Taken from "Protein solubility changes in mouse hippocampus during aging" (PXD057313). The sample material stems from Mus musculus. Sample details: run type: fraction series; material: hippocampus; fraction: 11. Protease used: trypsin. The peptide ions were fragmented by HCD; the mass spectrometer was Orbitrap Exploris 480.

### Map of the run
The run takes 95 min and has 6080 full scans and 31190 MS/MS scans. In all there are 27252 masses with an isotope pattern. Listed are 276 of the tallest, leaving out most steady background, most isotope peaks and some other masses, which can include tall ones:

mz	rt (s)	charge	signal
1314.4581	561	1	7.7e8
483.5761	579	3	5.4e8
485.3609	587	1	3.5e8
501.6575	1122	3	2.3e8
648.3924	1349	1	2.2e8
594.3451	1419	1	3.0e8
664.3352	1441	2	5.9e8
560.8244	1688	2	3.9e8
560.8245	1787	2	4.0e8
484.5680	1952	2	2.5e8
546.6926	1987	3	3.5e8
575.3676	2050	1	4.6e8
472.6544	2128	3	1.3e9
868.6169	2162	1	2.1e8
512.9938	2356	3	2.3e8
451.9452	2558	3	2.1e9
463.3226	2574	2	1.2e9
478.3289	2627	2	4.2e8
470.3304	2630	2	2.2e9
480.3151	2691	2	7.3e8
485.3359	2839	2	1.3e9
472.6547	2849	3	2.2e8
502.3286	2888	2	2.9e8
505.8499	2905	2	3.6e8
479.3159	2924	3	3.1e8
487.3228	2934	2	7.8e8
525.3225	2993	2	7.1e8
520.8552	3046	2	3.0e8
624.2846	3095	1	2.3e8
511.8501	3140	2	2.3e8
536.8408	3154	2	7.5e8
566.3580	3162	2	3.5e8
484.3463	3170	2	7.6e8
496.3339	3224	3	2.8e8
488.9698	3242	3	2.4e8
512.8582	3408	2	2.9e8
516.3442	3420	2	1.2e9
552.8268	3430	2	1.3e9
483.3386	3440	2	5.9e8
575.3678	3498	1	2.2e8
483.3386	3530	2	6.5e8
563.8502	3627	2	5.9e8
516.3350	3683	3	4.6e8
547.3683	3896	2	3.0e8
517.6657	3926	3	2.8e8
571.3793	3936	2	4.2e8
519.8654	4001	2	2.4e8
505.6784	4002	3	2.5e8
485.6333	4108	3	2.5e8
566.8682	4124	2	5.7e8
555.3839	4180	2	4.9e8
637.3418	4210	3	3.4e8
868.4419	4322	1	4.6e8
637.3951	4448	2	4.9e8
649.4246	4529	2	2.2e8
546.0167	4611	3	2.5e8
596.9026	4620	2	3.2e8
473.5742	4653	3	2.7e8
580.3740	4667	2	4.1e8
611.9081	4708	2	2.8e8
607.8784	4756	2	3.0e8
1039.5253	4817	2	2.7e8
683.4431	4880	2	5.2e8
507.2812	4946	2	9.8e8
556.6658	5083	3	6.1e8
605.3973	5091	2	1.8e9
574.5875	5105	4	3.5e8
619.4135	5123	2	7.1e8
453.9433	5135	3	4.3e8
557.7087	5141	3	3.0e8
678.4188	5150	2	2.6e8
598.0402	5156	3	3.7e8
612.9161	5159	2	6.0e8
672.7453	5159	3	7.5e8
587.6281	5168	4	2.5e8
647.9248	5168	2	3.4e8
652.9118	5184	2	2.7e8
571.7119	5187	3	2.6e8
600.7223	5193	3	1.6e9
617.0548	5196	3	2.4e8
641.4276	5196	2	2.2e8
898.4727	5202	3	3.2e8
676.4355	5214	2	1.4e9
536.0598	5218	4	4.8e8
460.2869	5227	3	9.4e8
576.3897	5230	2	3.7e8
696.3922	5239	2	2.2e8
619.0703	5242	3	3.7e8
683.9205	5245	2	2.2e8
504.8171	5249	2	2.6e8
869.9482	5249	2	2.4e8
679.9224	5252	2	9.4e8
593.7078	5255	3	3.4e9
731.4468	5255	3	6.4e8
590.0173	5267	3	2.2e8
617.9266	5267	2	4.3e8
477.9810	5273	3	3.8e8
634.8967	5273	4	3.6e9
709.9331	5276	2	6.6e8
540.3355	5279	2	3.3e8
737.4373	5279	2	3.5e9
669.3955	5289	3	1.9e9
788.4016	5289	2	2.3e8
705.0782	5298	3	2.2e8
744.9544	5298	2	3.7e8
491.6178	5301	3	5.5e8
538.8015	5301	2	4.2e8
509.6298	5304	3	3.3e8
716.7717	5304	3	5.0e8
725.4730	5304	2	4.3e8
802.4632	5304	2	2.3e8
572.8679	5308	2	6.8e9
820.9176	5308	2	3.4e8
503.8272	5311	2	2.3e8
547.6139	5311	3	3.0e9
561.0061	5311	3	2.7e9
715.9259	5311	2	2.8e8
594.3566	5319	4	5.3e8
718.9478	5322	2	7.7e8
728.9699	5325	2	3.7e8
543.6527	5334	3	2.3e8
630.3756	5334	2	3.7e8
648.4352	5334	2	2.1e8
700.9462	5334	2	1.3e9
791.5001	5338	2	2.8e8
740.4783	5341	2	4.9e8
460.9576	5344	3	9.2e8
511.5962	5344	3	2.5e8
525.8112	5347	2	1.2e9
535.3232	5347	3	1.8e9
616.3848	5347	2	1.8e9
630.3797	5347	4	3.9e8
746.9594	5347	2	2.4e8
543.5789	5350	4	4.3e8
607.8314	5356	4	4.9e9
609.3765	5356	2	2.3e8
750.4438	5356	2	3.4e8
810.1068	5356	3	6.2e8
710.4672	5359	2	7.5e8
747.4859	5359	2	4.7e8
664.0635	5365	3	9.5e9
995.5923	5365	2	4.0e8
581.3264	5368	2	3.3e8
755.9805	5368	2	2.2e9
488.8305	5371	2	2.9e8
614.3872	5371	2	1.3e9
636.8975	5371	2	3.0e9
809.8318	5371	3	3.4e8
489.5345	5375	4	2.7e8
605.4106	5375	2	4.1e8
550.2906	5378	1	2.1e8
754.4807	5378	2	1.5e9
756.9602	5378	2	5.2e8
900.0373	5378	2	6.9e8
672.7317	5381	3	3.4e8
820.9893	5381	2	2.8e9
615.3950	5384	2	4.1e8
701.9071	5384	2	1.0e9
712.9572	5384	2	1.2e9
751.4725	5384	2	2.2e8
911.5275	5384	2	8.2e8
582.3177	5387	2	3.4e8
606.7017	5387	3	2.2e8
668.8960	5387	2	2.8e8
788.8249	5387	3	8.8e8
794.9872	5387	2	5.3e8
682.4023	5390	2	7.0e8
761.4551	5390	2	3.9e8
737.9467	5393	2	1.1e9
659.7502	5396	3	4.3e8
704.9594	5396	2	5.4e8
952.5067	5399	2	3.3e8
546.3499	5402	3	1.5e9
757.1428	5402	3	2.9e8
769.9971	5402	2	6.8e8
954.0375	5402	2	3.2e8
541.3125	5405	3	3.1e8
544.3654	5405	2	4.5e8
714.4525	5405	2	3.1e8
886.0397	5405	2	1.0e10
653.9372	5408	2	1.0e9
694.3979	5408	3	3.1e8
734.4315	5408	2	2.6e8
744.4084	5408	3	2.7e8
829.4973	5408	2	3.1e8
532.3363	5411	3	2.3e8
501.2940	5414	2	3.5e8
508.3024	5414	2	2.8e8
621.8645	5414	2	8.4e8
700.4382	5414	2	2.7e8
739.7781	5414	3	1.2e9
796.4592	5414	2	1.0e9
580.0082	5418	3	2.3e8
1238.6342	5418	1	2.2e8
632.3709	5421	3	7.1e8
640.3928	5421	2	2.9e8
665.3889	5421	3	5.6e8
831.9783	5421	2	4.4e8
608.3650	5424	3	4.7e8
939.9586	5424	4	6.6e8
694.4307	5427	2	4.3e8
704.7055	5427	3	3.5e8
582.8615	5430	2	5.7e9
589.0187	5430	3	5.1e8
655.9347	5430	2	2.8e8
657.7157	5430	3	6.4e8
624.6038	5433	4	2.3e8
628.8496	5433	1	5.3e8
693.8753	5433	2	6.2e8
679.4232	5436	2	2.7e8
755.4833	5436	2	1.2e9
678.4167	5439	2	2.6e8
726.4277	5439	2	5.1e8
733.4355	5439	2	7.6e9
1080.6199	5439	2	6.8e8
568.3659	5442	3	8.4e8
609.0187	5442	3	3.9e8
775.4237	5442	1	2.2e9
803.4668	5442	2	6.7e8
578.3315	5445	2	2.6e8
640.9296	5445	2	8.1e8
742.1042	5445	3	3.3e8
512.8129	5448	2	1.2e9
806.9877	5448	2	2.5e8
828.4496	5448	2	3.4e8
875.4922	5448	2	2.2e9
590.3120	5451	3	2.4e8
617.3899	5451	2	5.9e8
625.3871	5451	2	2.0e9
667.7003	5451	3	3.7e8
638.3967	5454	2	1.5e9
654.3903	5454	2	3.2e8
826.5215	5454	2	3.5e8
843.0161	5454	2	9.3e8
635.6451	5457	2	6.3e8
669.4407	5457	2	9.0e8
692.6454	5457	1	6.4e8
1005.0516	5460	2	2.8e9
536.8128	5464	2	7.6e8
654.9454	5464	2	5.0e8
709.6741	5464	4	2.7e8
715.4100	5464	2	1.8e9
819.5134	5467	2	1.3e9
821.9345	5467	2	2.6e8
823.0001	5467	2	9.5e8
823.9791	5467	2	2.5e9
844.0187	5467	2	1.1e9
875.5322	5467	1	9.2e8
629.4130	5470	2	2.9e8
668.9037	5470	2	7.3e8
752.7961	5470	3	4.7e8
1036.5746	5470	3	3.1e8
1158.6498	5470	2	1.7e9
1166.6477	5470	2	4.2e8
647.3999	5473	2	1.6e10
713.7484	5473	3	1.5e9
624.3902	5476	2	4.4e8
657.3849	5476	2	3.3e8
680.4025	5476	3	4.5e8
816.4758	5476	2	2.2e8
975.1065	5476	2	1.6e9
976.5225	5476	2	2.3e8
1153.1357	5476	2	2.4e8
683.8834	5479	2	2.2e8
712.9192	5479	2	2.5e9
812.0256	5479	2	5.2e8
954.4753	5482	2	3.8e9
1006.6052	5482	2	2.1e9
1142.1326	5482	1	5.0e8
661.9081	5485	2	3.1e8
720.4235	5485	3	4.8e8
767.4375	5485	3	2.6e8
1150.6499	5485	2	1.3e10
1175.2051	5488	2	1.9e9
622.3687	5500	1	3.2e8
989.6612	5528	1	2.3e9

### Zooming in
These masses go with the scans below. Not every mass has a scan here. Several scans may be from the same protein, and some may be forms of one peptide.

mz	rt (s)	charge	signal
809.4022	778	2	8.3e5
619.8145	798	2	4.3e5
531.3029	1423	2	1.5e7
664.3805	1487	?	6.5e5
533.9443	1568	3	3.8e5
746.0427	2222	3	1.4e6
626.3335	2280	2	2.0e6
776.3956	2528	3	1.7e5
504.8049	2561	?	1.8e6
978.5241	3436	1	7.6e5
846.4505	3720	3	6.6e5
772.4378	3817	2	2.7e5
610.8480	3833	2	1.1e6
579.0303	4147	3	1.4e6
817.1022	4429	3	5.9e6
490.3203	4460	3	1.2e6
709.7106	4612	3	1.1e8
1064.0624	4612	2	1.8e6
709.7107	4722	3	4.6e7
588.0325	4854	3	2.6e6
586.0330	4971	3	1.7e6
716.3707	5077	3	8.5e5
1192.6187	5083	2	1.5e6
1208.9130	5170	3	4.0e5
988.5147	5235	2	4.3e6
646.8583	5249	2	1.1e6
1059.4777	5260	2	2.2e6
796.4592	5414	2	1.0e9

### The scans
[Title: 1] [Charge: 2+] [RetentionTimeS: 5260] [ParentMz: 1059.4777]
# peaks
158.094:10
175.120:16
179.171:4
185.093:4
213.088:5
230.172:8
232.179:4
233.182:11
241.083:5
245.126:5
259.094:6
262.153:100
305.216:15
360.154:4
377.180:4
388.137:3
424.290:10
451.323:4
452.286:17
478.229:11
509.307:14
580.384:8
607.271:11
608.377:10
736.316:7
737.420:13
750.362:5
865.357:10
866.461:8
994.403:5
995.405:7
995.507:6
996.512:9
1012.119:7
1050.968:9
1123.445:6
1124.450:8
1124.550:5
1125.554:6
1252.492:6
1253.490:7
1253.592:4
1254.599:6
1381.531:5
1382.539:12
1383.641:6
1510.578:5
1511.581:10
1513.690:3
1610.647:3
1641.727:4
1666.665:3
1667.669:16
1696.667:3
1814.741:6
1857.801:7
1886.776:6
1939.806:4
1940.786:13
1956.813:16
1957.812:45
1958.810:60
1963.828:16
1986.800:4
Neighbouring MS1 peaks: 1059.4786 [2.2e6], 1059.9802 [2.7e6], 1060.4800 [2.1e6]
Peak labels:
175.120 y1
262.153 y2
377.180 y3
478.229 y4
607.271 y5
736.316 y6
865.357 y7
994.403 y8
1123.445 y9
1252.492 y10
1381.531 y11
1510.578 y12
1666.665 y14
452.286 b1
509.307 b2
608.377 b3
737.420 b4
866.461 b5
995.507 b6
1124.550 b7
1253.592 b8
158.094 y1-NH3
245.126 y2-NH3
360.154 y3-NH3
424.290 a1
580.384 a3
1050.968 precursor-NH3^2
241.083 int. EE-H2O
259.094 int. EE
388.137 int. EEE
305.216 tag ion
1124.450 y9 iso1
1125.554 b7 iso1
1253.490 y10 iso1
1254.599 b8 iso1
Peptide candidates: {"[+304.2071]-FGVEEEEEEEETDSR": 0.99}
From: Isoform 3 of Nesprin-2 (Syne2, Q6ZWQ0-3) (or a close relative)

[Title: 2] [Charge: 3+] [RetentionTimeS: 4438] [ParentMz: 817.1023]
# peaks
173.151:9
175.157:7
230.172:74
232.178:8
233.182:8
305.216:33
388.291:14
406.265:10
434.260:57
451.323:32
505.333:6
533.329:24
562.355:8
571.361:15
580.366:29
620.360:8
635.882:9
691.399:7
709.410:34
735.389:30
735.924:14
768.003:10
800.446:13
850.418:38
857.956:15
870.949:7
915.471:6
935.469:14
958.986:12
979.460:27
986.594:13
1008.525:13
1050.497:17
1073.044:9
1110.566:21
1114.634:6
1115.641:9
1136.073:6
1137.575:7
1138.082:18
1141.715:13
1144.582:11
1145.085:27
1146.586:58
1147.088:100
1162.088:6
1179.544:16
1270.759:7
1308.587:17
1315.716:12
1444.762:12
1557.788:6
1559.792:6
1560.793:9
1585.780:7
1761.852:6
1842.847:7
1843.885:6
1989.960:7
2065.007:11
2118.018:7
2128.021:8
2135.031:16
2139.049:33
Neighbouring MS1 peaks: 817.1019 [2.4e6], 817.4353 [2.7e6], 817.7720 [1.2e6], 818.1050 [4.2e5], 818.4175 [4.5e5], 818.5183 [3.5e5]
Peak labels:
451.323 y1
580.366 y2
709.410 y3
1141.715 y4
571.361 y4^2
1270.759 y5
635.882 y5^2
735.924 y7^2
800.446 y8^2
857.956 y9^2
915.471 y10^2
958.986 y11^2
1008.525 y12^2
434.260 b1
533.329 b2
620.360 b3
735.389 b4
850.418 b5
979.460 b6
1050.497 b7
1179.544 b8
1308.587 b9
870.949 b10^2
935.469 b11^2
562.355 y2-H2O
691.399 y3-H2O
406.265 a1
505.333 a2
305.216 tag ion
Peptide candidates: {"[+304.2071]-EVSDDEAEEK[+304.2071]EEK[+304.2071]": 0.99}
From: Heat shock protein HSP 90-alpha (Hsp90aa1, P07901)

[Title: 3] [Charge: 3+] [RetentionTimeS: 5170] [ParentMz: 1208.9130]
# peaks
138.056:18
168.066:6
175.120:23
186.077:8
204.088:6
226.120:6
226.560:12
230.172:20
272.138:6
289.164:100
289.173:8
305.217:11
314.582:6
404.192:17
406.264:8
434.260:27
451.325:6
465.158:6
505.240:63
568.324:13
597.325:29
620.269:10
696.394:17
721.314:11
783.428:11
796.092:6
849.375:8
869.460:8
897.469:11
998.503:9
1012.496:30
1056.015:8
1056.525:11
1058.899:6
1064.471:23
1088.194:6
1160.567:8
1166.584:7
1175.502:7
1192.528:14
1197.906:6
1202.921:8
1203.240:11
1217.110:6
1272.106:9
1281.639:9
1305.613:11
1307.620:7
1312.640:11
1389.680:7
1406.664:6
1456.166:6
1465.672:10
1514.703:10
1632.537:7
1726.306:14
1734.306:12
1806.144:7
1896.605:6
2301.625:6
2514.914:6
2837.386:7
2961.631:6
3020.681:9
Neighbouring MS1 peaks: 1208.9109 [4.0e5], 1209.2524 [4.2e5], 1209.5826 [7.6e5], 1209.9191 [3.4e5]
Peak labels:
175.120 y1
289.164 y3
404.192 y4
505.240 y5
620.269 y6
721.314 y7
849.375 y8
1064.471 y10
1192.528 y11
1305.613 y12
869.460 y13^2
998.503 y15^2
1056.015 y16^2
434.260 b1
597.325 b2
696.394 b3
783.428 b4
897.469 b5
1012.496 b6
1312.640 b9
1514.703 b11
1160.567 b15^2
1217.110 b16^2
272.138 y3-NH3
1175.502 y11-NH3
1456.166 y24-H2O^2
406.264 a1
1202.921 precursor-H2O^3
1203.240 precursor-NH3^3
305.217 tag ion
1056.525 y16^2 iso1
Peptide candidates: {"[+304.2071]-EYVSNDATQSDDEEK[+304.2071]LQSQQTDTDGGR": 0.99}
From: WD repeat-containing protein 44 (Wdr44, Q6NVE8)

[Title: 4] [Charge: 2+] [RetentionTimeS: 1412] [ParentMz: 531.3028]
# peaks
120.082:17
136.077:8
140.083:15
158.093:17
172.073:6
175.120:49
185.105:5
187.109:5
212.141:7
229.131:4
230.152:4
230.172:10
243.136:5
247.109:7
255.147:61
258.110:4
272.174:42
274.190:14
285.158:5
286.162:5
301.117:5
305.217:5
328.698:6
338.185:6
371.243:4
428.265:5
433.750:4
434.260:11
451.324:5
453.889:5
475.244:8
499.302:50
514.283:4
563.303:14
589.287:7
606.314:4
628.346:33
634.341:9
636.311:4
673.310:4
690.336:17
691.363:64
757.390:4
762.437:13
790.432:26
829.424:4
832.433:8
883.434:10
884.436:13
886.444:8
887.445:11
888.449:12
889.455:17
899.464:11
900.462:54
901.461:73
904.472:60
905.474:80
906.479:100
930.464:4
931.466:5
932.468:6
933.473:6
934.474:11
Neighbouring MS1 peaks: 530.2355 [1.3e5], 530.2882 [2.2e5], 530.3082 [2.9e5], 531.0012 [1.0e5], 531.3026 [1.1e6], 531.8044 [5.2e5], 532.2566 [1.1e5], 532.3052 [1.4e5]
Peak labels:
175.120 y1
272.174 y2
371.243 y3
428.265 y4
499.302 y5
628.346 y6
434.260 b1
563.303 b2
634.341 b3
691.363 b4
790.432 b5
158.093 y1-NH3
255.147 y2-NH3
762.437 a5
258.110 int. EAG
305.217 tag ion
Peptide candidates: {"[+304.2071]-EEAGVPR": 0.98}
From: Liprin-alpha-3 (Ppfia3, P60469)

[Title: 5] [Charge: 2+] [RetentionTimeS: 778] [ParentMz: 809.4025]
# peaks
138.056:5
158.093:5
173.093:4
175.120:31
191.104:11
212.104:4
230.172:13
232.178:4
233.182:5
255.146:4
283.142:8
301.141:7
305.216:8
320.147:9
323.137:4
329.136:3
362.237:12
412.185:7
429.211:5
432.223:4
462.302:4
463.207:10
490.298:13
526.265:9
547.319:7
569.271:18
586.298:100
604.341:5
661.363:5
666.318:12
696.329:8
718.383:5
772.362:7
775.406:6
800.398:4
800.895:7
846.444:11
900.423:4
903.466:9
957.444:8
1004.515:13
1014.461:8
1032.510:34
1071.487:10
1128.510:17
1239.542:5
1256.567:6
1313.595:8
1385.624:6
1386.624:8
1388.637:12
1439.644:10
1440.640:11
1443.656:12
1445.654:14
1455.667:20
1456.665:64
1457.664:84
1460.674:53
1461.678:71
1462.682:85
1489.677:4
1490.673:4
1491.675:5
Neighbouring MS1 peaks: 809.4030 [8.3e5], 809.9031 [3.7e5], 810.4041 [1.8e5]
Peak labels:
175.120 y1
432.223 y4
586.298 y6
772.362 y8
900.423 y10
957.444 y11
1014.461 y12
1071.487 y13
1128.510 y14
1256.567 y15
362.237 b1
490.298 b2
547.319 b3
604.341 b4
661.363 b5
718.383 b6
775.406 b7
846.444 b8
903.466 b9
1032.510 b10
158.093 y1-NH3
569.271 y6-NH3
1239.542 y15-NH3
462.302 a2
1004.515 a10
800.398 precursor-H2O^2
800.895 precursor-NH3^2
212.104 int. PGG
283.142 int. PGGA
412.185 int. PGGAE
305.216 tag ion
Peptide candidates: {"[+304.2071]-GQGGGGGAGEPGGAER": 0.99}
From: Adenylate cyclase type 1 (Adcy1, O88444)

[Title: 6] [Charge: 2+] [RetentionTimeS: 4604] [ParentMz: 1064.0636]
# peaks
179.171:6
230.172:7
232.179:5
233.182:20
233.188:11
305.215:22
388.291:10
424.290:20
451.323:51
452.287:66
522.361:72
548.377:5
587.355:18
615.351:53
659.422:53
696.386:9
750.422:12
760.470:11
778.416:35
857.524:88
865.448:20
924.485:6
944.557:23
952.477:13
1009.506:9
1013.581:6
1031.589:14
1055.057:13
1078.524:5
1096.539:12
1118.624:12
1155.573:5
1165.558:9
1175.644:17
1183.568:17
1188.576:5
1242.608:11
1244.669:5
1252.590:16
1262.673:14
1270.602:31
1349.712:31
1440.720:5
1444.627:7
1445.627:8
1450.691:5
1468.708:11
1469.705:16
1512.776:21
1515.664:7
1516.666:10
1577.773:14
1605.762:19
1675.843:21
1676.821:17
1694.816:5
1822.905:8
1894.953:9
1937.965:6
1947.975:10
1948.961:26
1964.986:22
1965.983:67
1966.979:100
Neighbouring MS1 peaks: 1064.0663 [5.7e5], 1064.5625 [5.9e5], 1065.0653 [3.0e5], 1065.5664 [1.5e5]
Peak labels:
451.323 y1
522.361 y2
659.422 y3
760.470 y4
857.524 y5
944.557 y6
1031.589 y7
1118.624 y8
1175.644 y9
1262.673 y10
1349.712 y11
1512.776 y12
1675.843 y13
452.287 b1
615.351 b2
778.416 b3
865.448 b4
952.477 b5
1009.506 b6
1096.539 b7
1183.568 b8
1270.602 b9
1468.708 b11
1605.762 b12
1013.581 y7-H2O
1244.669 y10-H2O
1078.524 b7-H2O
1165.558 b8-H2O
1252.590 b9-H2O
1450.691 b11-H2O
424.290 a1
587.355 a2
750.422 a3
924.485 a5
1155.573 a8
1242.608 a9
1577.773 a12
1055.057 precursor-H2O^2
305.215 tag ion
1469.705 b11 iso1
Peptide candidates: {"[+304.2071]-FYYSSGSSSPTHAK[+304.2071]": 0.99}
From: Claudin-11 (Cldn11, Q60771)

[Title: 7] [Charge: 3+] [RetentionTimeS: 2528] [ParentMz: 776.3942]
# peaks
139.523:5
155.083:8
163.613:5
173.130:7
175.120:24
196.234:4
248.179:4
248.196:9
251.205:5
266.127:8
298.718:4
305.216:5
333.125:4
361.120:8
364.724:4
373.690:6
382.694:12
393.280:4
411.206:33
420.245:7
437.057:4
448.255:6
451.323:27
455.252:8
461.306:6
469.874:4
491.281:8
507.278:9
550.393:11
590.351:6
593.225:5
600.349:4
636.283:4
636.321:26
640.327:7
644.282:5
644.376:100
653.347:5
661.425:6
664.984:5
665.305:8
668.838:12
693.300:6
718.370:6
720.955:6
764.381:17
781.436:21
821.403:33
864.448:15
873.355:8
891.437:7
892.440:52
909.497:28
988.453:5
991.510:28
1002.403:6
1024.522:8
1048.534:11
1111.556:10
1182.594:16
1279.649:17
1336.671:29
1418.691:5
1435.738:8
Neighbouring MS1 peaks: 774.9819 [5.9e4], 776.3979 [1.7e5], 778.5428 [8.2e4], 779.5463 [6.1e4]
Peak labels:
175.120 y1
448.255 y4
644.376 y6
781.436 y7
909.497 y9
455.252 y9^2
1024.522 y10
1111.556 y11
1182.594 y12
1279.649 y13
640.327 y13^2
1336.671 y14
668.838 y14^2
1435.738 y15
718.370 y15^2
420.245 b1
507.278 b2
636.321 b3
764.381 b4
821.403 b5
892.440 b6
991.510 b7
1048.534 b8
1418.691 b12
864.448 a6
155.083 int. GP
266.127 int. GAH
305.216 tag ion
Peptide candidates: {"[+304.2071]-DSEQGAVGPASDGAHPVTTAR": 0.99}
From: Tenascin XB (Tnxb, A0A5F8MPH8)

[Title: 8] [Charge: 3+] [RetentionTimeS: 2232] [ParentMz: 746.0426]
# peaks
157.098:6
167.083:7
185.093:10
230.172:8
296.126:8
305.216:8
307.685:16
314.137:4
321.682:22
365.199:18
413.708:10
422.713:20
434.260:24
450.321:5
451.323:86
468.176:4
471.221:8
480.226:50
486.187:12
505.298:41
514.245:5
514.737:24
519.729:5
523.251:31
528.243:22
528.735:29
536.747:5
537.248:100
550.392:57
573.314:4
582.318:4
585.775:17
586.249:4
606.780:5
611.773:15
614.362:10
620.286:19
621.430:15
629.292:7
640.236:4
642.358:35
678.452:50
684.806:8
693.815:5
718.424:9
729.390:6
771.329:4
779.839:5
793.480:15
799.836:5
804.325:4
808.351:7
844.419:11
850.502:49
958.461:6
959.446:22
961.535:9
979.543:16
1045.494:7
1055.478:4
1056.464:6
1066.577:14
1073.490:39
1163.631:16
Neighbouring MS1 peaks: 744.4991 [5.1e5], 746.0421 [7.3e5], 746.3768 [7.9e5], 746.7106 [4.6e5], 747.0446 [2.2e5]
Peak labels:
451.323 y1
550.392 y2
621.430 y3
678.452 y4
793.480 y5
850.502 y6
979.543 y7
1066.577 y8
1163.631 y9
582.318 y9^2
434.260 b1
505.298 b2
642.358 b3
321.682 b3^2
729.390 b4
365.199 b4^2
844.419 b5
422.713 b5^2
959.446 b6
480.226 b6^2
1073.490 b7
537.248 b7^2
585.775 b8^2
629.292 b9^2
693.815 b10^2
779.839 b12^2
808.351 b13^2
961.535 y7-H2O
573.314 y9-H2O^2
413.708 b5-H2O^2
471.221 b6-H2O^2
1055.478 b7-H2O
1056.464 b7-NH3
528.243 b7-H2O^2
528.735 b7-NH3^2
620.286 b9-H2O^2
684.806 b10-H2O^2
771.329 b12-NH3^2
799.836 b13-NH3^2
614.362 a3
1045.494 a7
157.098 int. PS-CO
167.083 int. PS-H2O
185.093 int. PS
296.126 int. PSE-H2O
314.137 int. PSE
486.187 int. PSEGD
305.216 tag ion
Peptide candidates: {"[+304.2071]-EAHSDDNPSEGDGAVK[+304.2071]": 0.99}
From: Rho guanine nucleotide exchange factor 12 (Arhgef12, Q8R4H2)

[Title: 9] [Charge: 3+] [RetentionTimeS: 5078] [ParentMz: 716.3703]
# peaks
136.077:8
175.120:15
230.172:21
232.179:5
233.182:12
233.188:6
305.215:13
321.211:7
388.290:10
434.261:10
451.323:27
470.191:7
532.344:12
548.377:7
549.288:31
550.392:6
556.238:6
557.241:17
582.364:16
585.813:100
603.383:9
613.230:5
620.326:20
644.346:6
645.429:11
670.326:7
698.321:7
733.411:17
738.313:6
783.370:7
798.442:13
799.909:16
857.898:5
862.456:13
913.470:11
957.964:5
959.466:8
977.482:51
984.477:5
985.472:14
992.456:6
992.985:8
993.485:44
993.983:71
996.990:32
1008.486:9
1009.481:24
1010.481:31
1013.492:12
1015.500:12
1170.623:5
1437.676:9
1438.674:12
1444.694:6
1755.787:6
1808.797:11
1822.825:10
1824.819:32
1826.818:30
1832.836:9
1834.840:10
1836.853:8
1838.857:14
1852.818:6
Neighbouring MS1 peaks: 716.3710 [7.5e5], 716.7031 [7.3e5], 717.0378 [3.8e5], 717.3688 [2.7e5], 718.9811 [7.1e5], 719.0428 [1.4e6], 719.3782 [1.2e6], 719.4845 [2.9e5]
Peak labels:
451.323 y1
582.364 y2
798.442 y4
913.470 y5
1170.623 y7
585.813 y7^2
799.909 y11^2
434.261 b1
549.288 b2
620.326 b3
733.411 b4
862.456 b5
977.482 b6
783.370 b11^2
959.466 b6-H2O
305.215 tag ion
Peptide candidates: {"[+304.2071]-EDALEDTRDSEMK[+304.2071]": 0.99}
From: Clusterin (Clu, Q06890)

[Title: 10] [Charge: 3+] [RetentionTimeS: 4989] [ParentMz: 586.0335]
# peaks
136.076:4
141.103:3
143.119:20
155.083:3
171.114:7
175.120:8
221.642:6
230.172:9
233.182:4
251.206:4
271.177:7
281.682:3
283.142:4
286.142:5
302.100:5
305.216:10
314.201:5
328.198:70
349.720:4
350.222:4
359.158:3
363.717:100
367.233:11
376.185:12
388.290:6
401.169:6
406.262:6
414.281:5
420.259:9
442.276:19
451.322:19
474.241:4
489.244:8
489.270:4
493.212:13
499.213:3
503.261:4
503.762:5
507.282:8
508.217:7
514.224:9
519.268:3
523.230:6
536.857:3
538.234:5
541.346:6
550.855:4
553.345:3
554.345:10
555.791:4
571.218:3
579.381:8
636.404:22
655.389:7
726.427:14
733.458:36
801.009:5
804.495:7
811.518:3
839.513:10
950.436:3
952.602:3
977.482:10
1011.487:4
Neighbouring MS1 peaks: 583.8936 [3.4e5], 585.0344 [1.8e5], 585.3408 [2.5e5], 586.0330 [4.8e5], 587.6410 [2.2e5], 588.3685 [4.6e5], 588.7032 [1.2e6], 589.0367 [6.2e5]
Peak labels:
451.322 y1
579.381 y2
636.404 y3
733.458 y4
367.233 y4^2
804.495 y5
442.276 b1
221.642 b1^2
541.346 b2
271.177 b2^2
655.389 b3
328.198 b3^2
726.427 b4
363.717 b4^2
839.513 b5
420.259 b5^2
952.602 b6
281.682 y2-NH3^2
414.281 a1
811.518 a5
155.083 int. PG
283.142 int. PGQ
305.216 tag ion
Peptide candidates: {"[+304.2071]-HVNALIAPGQK[+304.2071]": 0.99}
From: ATP-binding cassette sub-family C member 8 (Abcc8, B2RUS7)

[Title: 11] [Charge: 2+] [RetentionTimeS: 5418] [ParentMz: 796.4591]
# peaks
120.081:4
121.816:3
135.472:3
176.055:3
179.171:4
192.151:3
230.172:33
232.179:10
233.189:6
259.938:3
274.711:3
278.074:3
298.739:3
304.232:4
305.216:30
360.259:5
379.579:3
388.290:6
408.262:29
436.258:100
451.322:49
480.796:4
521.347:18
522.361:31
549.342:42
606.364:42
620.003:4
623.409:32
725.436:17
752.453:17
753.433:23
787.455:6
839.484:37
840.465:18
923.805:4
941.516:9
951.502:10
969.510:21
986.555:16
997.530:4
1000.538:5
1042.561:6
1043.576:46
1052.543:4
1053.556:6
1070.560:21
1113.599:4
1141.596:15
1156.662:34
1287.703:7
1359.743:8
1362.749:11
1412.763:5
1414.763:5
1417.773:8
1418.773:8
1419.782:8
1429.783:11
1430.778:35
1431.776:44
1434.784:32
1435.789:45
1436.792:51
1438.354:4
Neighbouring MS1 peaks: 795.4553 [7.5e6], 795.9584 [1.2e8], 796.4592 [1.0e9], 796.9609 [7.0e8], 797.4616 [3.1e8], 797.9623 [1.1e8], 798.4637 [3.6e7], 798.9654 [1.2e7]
Peak labels:
451.322 y1
522.361 y2
623.409 y3
752.453 y4
839.484 y5
986.555 y6
1043.576 y7
1156.662 y8
436.258 b1
549.342 b2
606.364 b3
753.433 b4
840.465 b5
969.510 b6
1070.560 b7
1141.596 b8
951.502 b6-H2O
1052.543 b7-H2O
408.262 a1
521.347 a2
725.436 a4
941.516 a6
1042.561 a7
1113.599 a8
787.455 precursor-H2O^2
120.081 imm(F)
305.216 tag ion
Peptide candidates: {"[+304.2071]-MIGFSETAK[+304.2071]": 0.99}
From: Vesicle-fusing ATPase (Nsf, P46460)

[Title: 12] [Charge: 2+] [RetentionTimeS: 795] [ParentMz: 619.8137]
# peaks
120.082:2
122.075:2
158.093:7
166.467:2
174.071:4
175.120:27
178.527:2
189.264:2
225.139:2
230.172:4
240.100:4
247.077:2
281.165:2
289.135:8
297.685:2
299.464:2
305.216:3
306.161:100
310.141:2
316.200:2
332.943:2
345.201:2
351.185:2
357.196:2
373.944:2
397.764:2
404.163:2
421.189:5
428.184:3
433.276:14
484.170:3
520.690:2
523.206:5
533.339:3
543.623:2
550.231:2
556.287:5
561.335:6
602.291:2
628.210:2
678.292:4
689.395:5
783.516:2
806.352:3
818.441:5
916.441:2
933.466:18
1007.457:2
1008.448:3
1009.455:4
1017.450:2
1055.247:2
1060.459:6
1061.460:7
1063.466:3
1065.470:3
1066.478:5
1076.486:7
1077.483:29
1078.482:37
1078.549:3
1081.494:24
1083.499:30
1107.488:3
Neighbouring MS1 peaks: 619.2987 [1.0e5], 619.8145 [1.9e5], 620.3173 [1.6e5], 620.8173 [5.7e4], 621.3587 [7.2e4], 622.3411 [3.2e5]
Peak labels:
175.120 y1
306.161 y2
421.189 y3
550.231 y4
678.292 y5
806.352 y6
433.276 b1
561.335 b2
689.395 b3
818.441 b4
933.466 b5
158.093 y1-NH3
289.135 y2-NH3
404.163 y3-NH3
916.441 b5-NH3
533.339 a2
247.077 int. DM
305.216 tag ion
Peptide candidates: {"[+304.2071]-QQQEDMR": 0.99}
From: Protein PALS1 (Pals1, Q9JLB2)

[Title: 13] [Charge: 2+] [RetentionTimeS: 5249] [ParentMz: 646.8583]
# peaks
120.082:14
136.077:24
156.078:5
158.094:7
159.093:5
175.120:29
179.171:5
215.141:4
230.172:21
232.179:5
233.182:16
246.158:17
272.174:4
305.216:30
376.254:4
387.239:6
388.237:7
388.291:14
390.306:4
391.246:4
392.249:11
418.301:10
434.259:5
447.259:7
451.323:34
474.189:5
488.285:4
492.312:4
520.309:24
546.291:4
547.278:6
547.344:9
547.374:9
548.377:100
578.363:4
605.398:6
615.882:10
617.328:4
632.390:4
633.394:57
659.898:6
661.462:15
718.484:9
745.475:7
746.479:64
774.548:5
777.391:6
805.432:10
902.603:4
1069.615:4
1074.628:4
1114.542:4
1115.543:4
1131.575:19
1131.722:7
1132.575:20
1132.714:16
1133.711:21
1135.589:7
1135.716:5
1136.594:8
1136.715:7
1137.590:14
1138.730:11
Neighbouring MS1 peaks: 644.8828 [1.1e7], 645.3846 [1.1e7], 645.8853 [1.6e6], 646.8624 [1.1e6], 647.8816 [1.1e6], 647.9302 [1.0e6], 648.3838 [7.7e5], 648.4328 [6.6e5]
Peak labels:
175.120 y1
246.158 y2
488.285 y4
617.328 y5
418.301 b1
547.344 b2
805.432 b4
158.094 y1-NH3
390.306 a1
305.216 tag ion
Peptide candidates: {"[+304.2071]-LEEELEAR": 0.90}
From: Myosin phosphatase Rho-interacting protein (Mprip, Q5SWZ5)

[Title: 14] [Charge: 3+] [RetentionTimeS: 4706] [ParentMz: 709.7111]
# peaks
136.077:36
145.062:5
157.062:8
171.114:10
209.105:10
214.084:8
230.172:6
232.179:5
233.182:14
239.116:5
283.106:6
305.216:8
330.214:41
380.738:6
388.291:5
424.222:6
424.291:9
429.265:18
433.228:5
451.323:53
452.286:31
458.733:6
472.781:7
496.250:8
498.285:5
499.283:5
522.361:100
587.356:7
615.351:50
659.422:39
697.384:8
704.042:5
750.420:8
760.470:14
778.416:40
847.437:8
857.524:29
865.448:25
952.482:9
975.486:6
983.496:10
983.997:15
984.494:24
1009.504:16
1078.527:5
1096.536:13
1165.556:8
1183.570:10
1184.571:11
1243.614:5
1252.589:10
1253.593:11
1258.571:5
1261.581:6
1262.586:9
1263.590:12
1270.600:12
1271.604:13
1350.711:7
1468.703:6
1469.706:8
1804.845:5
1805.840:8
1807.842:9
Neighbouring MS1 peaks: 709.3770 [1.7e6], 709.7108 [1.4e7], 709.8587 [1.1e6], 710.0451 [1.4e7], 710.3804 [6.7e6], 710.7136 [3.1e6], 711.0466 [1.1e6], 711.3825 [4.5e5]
Same neutral mass as scan 6, in a different charge state, but 2 min later. The peaks in common include that scan's b8, b9, b11, y1, y2, y3, y4 and y5.
Peak labels:
451.323 y1
522.361 y2
659.422 y3
330.214 y3^2
760.470 y4
380.738 y4^2
857.524 y5
429.265 y5^2
472.781 y6^2
452.286 b1
615.351 b2
778.416 b3
865.448 b4
952.482 b5
1009.504 b6
1096.536 b7
1183.570 b8
1270.600 b9
1468.703 b11
847.437 b4-H2O
1078.527 b7-H2O
1165.556 b8-H2O
1252.589 b9-H2O
424.291 a1
587.356 a2
750.420 a3
704.042 precursor-NH3^3
145.062 int. SG
209.105 int. HA
239.116 int. TH
136.077 imm(Y)
305.216 tag ion
1184.571 b8 iso1
1253.593 b9-H2O iso1
1271.604 b9 iso1
1469.706 b11 iso1
Peptide candidates: {"[+304.2071]-FYYSSGSSSPTHAK[+304.2071]": 0.99}
From: Claudin-11 (Cldn11, Q60771)

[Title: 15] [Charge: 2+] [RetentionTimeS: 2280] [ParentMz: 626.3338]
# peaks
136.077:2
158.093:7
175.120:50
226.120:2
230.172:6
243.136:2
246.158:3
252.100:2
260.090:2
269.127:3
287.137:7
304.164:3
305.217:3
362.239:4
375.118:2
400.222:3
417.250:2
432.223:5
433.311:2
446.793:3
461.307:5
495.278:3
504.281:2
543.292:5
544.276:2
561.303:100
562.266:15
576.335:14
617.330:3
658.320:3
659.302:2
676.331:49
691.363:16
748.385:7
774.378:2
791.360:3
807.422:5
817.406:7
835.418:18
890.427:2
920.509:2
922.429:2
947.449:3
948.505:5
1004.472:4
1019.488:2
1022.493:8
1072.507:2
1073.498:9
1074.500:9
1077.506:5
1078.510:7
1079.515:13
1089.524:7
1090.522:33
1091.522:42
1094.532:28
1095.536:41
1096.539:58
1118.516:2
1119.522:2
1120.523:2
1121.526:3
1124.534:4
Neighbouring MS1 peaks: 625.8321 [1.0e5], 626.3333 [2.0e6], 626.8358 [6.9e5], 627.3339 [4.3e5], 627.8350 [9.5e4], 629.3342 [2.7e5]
Peak labels:
175.120 y1
304.164 y2
417.250 y3
504.281 y4
561.303 y5
676.331 y6
791.360 y7
890.427 y8
362.239 b1
461.307 b2
576.335 b3
691.363 b4
748.385 b5
835.418 b6
948.505 b7
158.093 y1-NH3
287.137 y2-NH3
400.222 y3-NH3
543.292 y5-H2O
544.276 y5-NH3
658.320 y6-H2O
659.302 y6-NH3
817.406 b6-H2O
433.311 a2
807.422 a6
920.509 a7
617.330 precursor-H2O^2
243.136 int. LE
260.090 int. DGS
375.118 int. DDGS
305.217 tag ion
Peptide candidates: {"[+304.2071]-GVDDGSLER": 0.99}
From: DENN domain-containing protein 5B (Dennd5b, A2RSQ0)

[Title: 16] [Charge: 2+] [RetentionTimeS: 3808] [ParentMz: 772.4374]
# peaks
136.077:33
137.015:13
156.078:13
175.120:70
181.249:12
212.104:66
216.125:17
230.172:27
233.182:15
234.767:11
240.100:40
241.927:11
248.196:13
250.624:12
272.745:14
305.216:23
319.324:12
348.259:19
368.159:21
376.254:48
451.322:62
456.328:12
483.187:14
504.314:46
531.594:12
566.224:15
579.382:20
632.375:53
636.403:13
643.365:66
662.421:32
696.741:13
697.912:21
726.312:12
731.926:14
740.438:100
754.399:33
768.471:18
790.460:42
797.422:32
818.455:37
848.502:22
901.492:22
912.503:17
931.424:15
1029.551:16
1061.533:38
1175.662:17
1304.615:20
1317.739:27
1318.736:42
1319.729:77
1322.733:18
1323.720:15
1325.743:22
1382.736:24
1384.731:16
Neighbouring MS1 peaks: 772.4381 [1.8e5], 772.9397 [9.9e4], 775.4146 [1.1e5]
Peak labels:
451.322 y1
579.382 y2
912.503 y4
376.254 b1
504.314 b2
632.375 b3
818.455 b4
662.421 y3-CH4SO
848.502 y4-CH4SO
901.492 b5-CH4SO
1029.551 b6-CH4SO
348.259 a1
790.460 a4
740.438 precursor-CH4SO^2
305.216 tag ion
Peptide candidates: {"[+304.2071]-AQQWM[+15.9949]QK[+304.2071]": 0.99}
From: Spectrin beta chain (Sptbn4, Q8VIE5)

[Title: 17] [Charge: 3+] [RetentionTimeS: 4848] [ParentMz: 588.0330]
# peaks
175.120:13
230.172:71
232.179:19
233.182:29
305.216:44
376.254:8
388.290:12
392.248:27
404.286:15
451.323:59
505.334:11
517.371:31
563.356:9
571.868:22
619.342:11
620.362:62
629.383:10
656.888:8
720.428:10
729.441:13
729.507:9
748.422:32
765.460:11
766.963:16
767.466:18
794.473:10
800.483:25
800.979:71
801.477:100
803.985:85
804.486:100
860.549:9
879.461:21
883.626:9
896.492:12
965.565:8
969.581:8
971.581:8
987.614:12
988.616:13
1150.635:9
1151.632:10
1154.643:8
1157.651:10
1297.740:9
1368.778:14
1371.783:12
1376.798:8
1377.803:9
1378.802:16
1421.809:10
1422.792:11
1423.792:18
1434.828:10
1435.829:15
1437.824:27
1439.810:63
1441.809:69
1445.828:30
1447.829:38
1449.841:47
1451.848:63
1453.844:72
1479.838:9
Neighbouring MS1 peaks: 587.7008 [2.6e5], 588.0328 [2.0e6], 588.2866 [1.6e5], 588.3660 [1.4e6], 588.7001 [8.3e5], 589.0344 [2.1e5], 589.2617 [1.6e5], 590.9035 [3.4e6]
Peak labels:
451.323 y1
883.626 y2
571.868 y4^2
629.383 y5^2
392.248 b1
505.334 b2
620.362 b3
748.422 b4
879.461 b5
563.356 y4-NH3^2
720.428 a4
305.216 tag ion
Peptide candidates: {"[+304.2071]-SLDQMK[+304.2071]K[+304.2071]": 0.99}
From: Protein diaphanous homolog 1 (Diaph1, O08808)

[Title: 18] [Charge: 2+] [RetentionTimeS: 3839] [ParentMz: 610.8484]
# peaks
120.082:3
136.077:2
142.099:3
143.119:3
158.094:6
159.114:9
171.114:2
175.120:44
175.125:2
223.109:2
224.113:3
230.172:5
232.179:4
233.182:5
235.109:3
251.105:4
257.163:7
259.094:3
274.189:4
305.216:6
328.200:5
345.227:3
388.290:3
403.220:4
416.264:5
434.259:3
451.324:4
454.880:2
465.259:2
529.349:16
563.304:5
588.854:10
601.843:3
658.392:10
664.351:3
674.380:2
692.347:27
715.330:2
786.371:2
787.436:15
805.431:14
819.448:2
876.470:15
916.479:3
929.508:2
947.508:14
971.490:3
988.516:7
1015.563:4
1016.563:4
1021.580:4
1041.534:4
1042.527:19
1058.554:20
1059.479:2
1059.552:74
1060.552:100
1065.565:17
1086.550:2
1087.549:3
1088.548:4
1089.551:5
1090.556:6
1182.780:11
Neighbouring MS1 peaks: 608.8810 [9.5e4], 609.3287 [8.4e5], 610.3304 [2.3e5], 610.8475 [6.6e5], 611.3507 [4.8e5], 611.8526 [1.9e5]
Peak labels:
175.120 y1
274.189 y2
345.227 y3
416.264 y4
529.349 y5
658.392 y6
787.436 y7
434.259 b1
563.304 b2
692.347 b3
805.431 b4
876.470 b5
947.508 b6
158.094 y1-NH3
257.163 y2-NH3
328.200 y3-NH3
664.351 a3
601.843 precursor-H2O^2
305.216 tag ion
Peptide candidates: {"[+304.2071]-EEELAAVR": 0.99}
From: Multiple myeloma tumor-associated protein 2 homolog (Mmtag2, Q99LX5)

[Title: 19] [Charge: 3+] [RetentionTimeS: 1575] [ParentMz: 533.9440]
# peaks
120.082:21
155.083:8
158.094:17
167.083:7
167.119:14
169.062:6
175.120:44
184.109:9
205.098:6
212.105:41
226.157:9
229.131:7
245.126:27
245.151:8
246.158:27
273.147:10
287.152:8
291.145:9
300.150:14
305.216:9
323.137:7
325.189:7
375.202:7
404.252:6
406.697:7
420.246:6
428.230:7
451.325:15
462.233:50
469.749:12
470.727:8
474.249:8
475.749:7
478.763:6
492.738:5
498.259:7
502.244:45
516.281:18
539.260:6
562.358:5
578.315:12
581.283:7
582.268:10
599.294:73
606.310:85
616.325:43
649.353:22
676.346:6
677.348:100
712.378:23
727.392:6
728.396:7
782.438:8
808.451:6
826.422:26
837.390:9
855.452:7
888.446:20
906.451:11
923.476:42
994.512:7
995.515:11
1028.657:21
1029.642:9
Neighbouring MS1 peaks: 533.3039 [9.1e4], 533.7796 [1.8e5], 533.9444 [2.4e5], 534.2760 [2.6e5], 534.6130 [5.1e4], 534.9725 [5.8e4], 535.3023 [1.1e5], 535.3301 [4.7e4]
Peak labels:
175.120 y1
246.158 y2
375.202 y3
462.233 y4
599.294 y5
300.150 y5^2
712.378 y6
826.422 y7
923.476 y8
994.512 y9
420.246 b1
606.310 b3
677.348 b4
888.446 b6
158.094 y1-NH3
229.131 y2-NH3
581.283 y5-H2O
582.268 y5-NH3
291.145 y5-H2O^2
906.451 y8-NH3
578.315 a3
649.353 a4
184.109 int. PN-CO
212.105 int. PN
325.189 int. PNL
305.216 tag ion
Peptide candidates: {"[+304.2071]-DDAAPNLHSEAR": 0.99}
From: Protein cordon-bleu (Cobl, Q5NBX1)

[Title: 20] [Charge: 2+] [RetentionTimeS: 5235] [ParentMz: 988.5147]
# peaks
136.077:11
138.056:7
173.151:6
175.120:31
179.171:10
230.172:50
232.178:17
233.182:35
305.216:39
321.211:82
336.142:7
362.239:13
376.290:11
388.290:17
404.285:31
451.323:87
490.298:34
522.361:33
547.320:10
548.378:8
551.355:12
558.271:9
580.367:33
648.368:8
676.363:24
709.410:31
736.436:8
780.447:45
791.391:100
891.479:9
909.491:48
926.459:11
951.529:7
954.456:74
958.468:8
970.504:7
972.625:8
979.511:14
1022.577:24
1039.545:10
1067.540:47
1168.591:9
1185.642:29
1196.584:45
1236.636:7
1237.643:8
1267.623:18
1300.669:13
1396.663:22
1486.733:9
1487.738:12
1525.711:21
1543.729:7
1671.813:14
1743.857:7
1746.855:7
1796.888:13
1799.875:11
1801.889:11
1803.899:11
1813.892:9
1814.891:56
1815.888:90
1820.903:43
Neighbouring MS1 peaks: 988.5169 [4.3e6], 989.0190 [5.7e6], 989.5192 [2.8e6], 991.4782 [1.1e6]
Peak labels:
451.323 y1
580.367 y2
709.410 y3
780.447 y4
909.491 y5
1022.577 y6
1185.642 y7
1300.669 y8
1486.733 y10
362.239 b1
490.298 b2
547.320 b3
676.363 b4
791.391 b5
954.456 b6
1067.540 b7
1196.584 b8
1267.623 b9
1396.663 b10
1525.711 b11
891.479 y5-H2O
648.368 a4
926.459 a6
1039.545 a7
1168.591 a8
979.511 precursor-H2O^2
136.077 imm(Y)
305.216 tag ion
1487.738 y10 iso1
Peptide candidates: {"[+304.2071]-GQGEDYIEAEEK[+304.2071]": 0.99}
From: Isoform 3 of Nesprin-2 (Syne2, Q6ZWQ0-3) (or a close relative)

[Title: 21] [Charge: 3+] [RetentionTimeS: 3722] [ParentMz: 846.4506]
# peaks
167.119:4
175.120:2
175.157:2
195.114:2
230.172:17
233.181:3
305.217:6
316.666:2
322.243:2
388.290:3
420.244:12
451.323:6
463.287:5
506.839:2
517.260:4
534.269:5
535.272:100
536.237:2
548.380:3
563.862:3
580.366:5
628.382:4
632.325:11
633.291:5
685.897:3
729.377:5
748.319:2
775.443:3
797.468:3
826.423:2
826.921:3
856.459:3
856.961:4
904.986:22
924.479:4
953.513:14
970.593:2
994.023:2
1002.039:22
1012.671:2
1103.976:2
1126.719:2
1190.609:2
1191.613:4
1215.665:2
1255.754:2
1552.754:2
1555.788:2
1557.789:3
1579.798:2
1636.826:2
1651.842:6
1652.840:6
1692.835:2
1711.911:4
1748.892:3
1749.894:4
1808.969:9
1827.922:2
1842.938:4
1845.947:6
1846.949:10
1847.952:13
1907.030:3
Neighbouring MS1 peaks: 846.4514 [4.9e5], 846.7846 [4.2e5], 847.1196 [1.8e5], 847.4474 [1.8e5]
Peak labels:
451.323 y1
580.366 y2
1012.671 y3
506.839 y3^2
1126.719 y4
563.862 y4^2
1255.754 y5
628.382 y5^2
685.897 y6^2
1711.911 y9
856.459 y9^2
1808.969 y10
904.986 y10^2
953.513 y11^2
1002.039 y12^2
420.244 b1
535.272 b2
632.325 b3
729.377 b4
517.260 b2-H2O
167.119 int. PP-CO
195.114 int. PP
536.237 int. PPPED
633.291 int. PPPPED
305.217 tag ion
856.961 y9^2 iso1
Peptide candidates: {"[+304.2071]-DDPPPPEDDENK[+304.2071]EK[+304.2071]": 0.99}
From: S-phase kinase-associated protein 1 (Skp1, Q9WTX5)

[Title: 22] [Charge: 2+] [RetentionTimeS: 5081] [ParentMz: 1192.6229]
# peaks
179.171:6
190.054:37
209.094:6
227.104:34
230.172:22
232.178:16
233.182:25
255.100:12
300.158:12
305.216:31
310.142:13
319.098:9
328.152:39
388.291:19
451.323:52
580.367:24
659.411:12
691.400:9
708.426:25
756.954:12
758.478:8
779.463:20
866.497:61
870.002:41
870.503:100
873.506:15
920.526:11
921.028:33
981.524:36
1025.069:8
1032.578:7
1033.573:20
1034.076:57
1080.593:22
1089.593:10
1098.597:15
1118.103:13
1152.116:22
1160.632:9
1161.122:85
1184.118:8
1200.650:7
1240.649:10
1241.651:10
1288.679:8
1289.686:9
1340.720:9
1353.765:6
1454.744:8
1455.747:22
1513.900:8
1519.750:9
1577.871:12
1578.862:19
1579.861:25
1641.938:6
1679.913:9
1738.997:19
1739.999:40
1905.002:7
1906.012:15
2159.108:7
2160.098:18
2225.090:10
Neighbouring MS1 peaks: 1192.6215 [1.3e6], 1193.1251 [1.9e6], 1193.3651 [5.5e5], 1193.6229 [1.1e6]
Peak labels:
451.323 y1
580.367 y2
708.426 y3
779.463 y4
866.497 y5
981.524 y6
1080.593 y7
756.954 y8^2
1641.938 y9
1738.997 y10
870.002 y10^2
920.526 y11^2
1033.573 y13^2
190.054 b1
319.098 b2
691.400 y3-NH3
1025.069 y13-NH3^2
255.100 b2-CH4SO
1240.649 b8-CH4SO
1454.744 b10-CH4SO
310.142 int. PET-H2O
328.152 int. PET
659.411 int. PEK[+304.2071]
758.478 int. PEK[+304.2071]V
873.506 int. PEK[+304.2071]VD
305.216 tag ion
1241.651 b8-CH4SO iso1
Peptide candidates: {"[+42.0106]-M[+15.9949]EPETPEK[+304.2071]VDSAQEK[+304.2071]": 0.99}
From: Jouberin (Ahi1, Q8K3E5)

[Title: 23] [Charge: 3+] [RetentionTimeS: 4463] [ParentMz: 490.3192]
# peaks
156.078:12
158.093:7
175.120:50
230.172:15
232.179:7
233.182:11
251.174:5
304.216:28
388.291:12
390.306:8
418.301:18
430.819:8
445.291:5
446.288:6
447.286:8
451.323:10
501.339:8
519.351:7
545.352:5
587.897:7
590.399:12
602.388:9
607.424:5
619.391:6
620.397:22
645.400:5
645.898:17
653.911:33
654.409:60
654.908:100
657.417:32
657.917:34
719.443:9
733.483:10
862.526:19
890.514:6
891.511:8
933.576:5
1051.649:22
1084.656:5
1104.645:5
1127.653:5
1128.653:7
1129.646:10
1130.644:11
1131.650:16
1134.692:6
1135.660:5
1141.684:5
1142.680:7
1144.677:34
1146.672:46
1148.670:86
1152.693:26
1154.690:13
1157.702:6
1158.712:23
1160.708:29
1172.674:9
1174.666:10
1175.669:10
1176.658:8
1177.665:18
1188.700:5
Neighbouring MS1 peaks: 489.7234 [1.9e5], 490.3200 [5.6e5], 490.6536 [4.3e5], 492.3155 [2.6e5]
Peak labels:
175.120 y1
607.424 y2
304.216 y2^2
1051.649 y6
418.301 b1
519.351 b2
620.397 b3
733.483 b4
862.526 b5
158.093 y1-NH3
590.399 y2-NH3
719.443 y3-NH3
933.576 y5-NH3
501.339 b2-H2O
602.388 b3-H2O
390.306 a1
Peptide candidates: {"[+304.2071]-ITTLEK[+304.2071]R": 0.90, "[+304.2071]-LTTIEK[+304.2071]R": 0.10}
The I/L forms fit the peaks equally well.
From: Liprin-alpha-3 (Ppfia3, P60469) (or a close relative)

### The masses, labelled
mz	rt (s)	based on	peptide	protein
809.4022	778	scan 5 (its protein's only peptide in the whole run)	[+304.2071]-GQGGGGGAGEPGGAER	Adcy1 (rests on one peptide)
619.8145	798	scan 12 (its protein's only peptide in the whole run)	[+304.2071]-QQQEDMR	Pals1 (rests on one peptide)
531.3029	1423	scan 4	[+304.2071]-EEAGVPR	Ppfia3
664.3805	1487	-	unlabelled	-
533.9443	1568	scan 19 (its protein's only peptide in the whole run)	[+304.2071]-DDAAPNLHSEAR	Cobl (rests on one peptide)
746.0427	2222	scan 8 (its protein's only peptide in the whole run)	[+304.2071]-EAHSDDNPSEGDGAVK[+304.2071]	Arhgef12 (rests on one peptide)
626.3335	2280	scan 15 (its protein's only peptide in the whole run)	[+304.2071]-GVDDGSLER	Dennd5b (rests on one peptide)
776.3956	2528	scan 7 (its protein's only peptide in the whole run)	[+304.2071]-DSEQGAVGPASDGAHPVTTAR	Tnxb (rests on one peptide)
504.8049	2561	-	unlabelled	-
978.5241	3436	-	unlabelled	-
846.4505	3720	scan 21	[+304.2071]-DDPPPPEDDENK[+304.2071]EK[+304.2071]	Skp1
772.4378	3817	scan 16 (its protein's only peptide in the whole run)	[+304.2071]-AQQWM[+15.9949]QK[+304.2071]	Sptbn4 (rests on one peptide)
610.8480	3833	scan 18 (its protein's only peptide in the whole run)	[+304.2071]-EEELAAVR	Mmtag2 (rests on one peptide)
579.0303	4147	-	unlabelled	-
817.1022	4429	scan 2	[+304.2071]-EVSDDEAEEK[+304.2071]EEK[+304.2071]	Hsp90aa1
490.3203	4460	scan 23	[+304.2071]-ITTLEK[+304.2071]R	Ppfia3 (or a close relative)
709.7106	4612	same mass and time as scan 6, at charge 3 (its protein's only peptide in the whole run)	[+304.2071]-FYYSSGSSSPTHAK[+304.2071]	Cldn11 (rests on one peptide)
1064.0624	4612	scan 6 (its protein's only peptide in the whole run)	[+304.2071]-FYYSSGSSSPTHAK[+304.2071]	Cldn11 (rests on one peptide)
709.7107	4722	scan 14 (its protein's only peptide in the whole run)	[+304.2071]-FYYSSGSSSPTHAK[+304.2071]	Cldn11 (rests on one peptide)
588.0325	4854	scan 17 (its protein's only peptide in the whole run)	[+304.2071]-SLDQMK[+304.2071]K[+304.2071]	Diaph1 (rests on one peptide)
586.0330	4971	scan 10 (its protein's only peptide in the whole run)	[+304.2071]-HVNALIAPGQK[+304.2071]	Abcc8 (rests on one peptide)
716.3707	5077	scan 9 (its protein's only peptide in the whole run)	[+304.2071]-EDALEDTRDSEMK[+304.2071]	Clu (rests on one peptide)
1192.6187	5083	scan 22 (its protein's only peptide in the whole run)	[+42.0106]-M[+15.9949]EPETPEK[+304.2071]VDSAQEK[+304.2071]	Ahi1 (rests on one peptide)
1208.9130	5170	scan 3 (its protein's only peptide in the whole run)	[+304.2071]-EYVSNDATQSDDEEK[+304.2071]LQSQQTDTDGGR	Wdr44 (rests on one peptide)
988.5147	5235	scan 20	[+304.2071]-GQGEDYIEAEEK[+304.2071]	Syne2 (or a close relative)
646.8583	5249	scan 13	[+304.2071]-LEEELEAR	Mprip
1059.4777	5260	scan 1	[+304.2071]-FGVEEEEEEEETDSR	Syne2 (or a close relative)
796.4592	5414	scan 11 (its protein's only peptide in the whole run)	[+304.2071]-MIGFSETAK[+304.2071]	Nsf (rests on one peptide)

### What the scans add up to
- Scans 1 and 20: 2 peptides of Isoform 3 of Nesprin-2 (Syne2, Q6ZWQ0-3). These scans cover residues 1725-1736 and 1787-1801 of its 1874 residues. Each could also come from a close relative.
- Scans 4 and 23: 2 peptides of Liprin-alpha-3 (Ppfia3, P60469). These scans cover residues 305-311 and 698-704 of its 1194 residues. 1 of the peptides could also come from a close relative.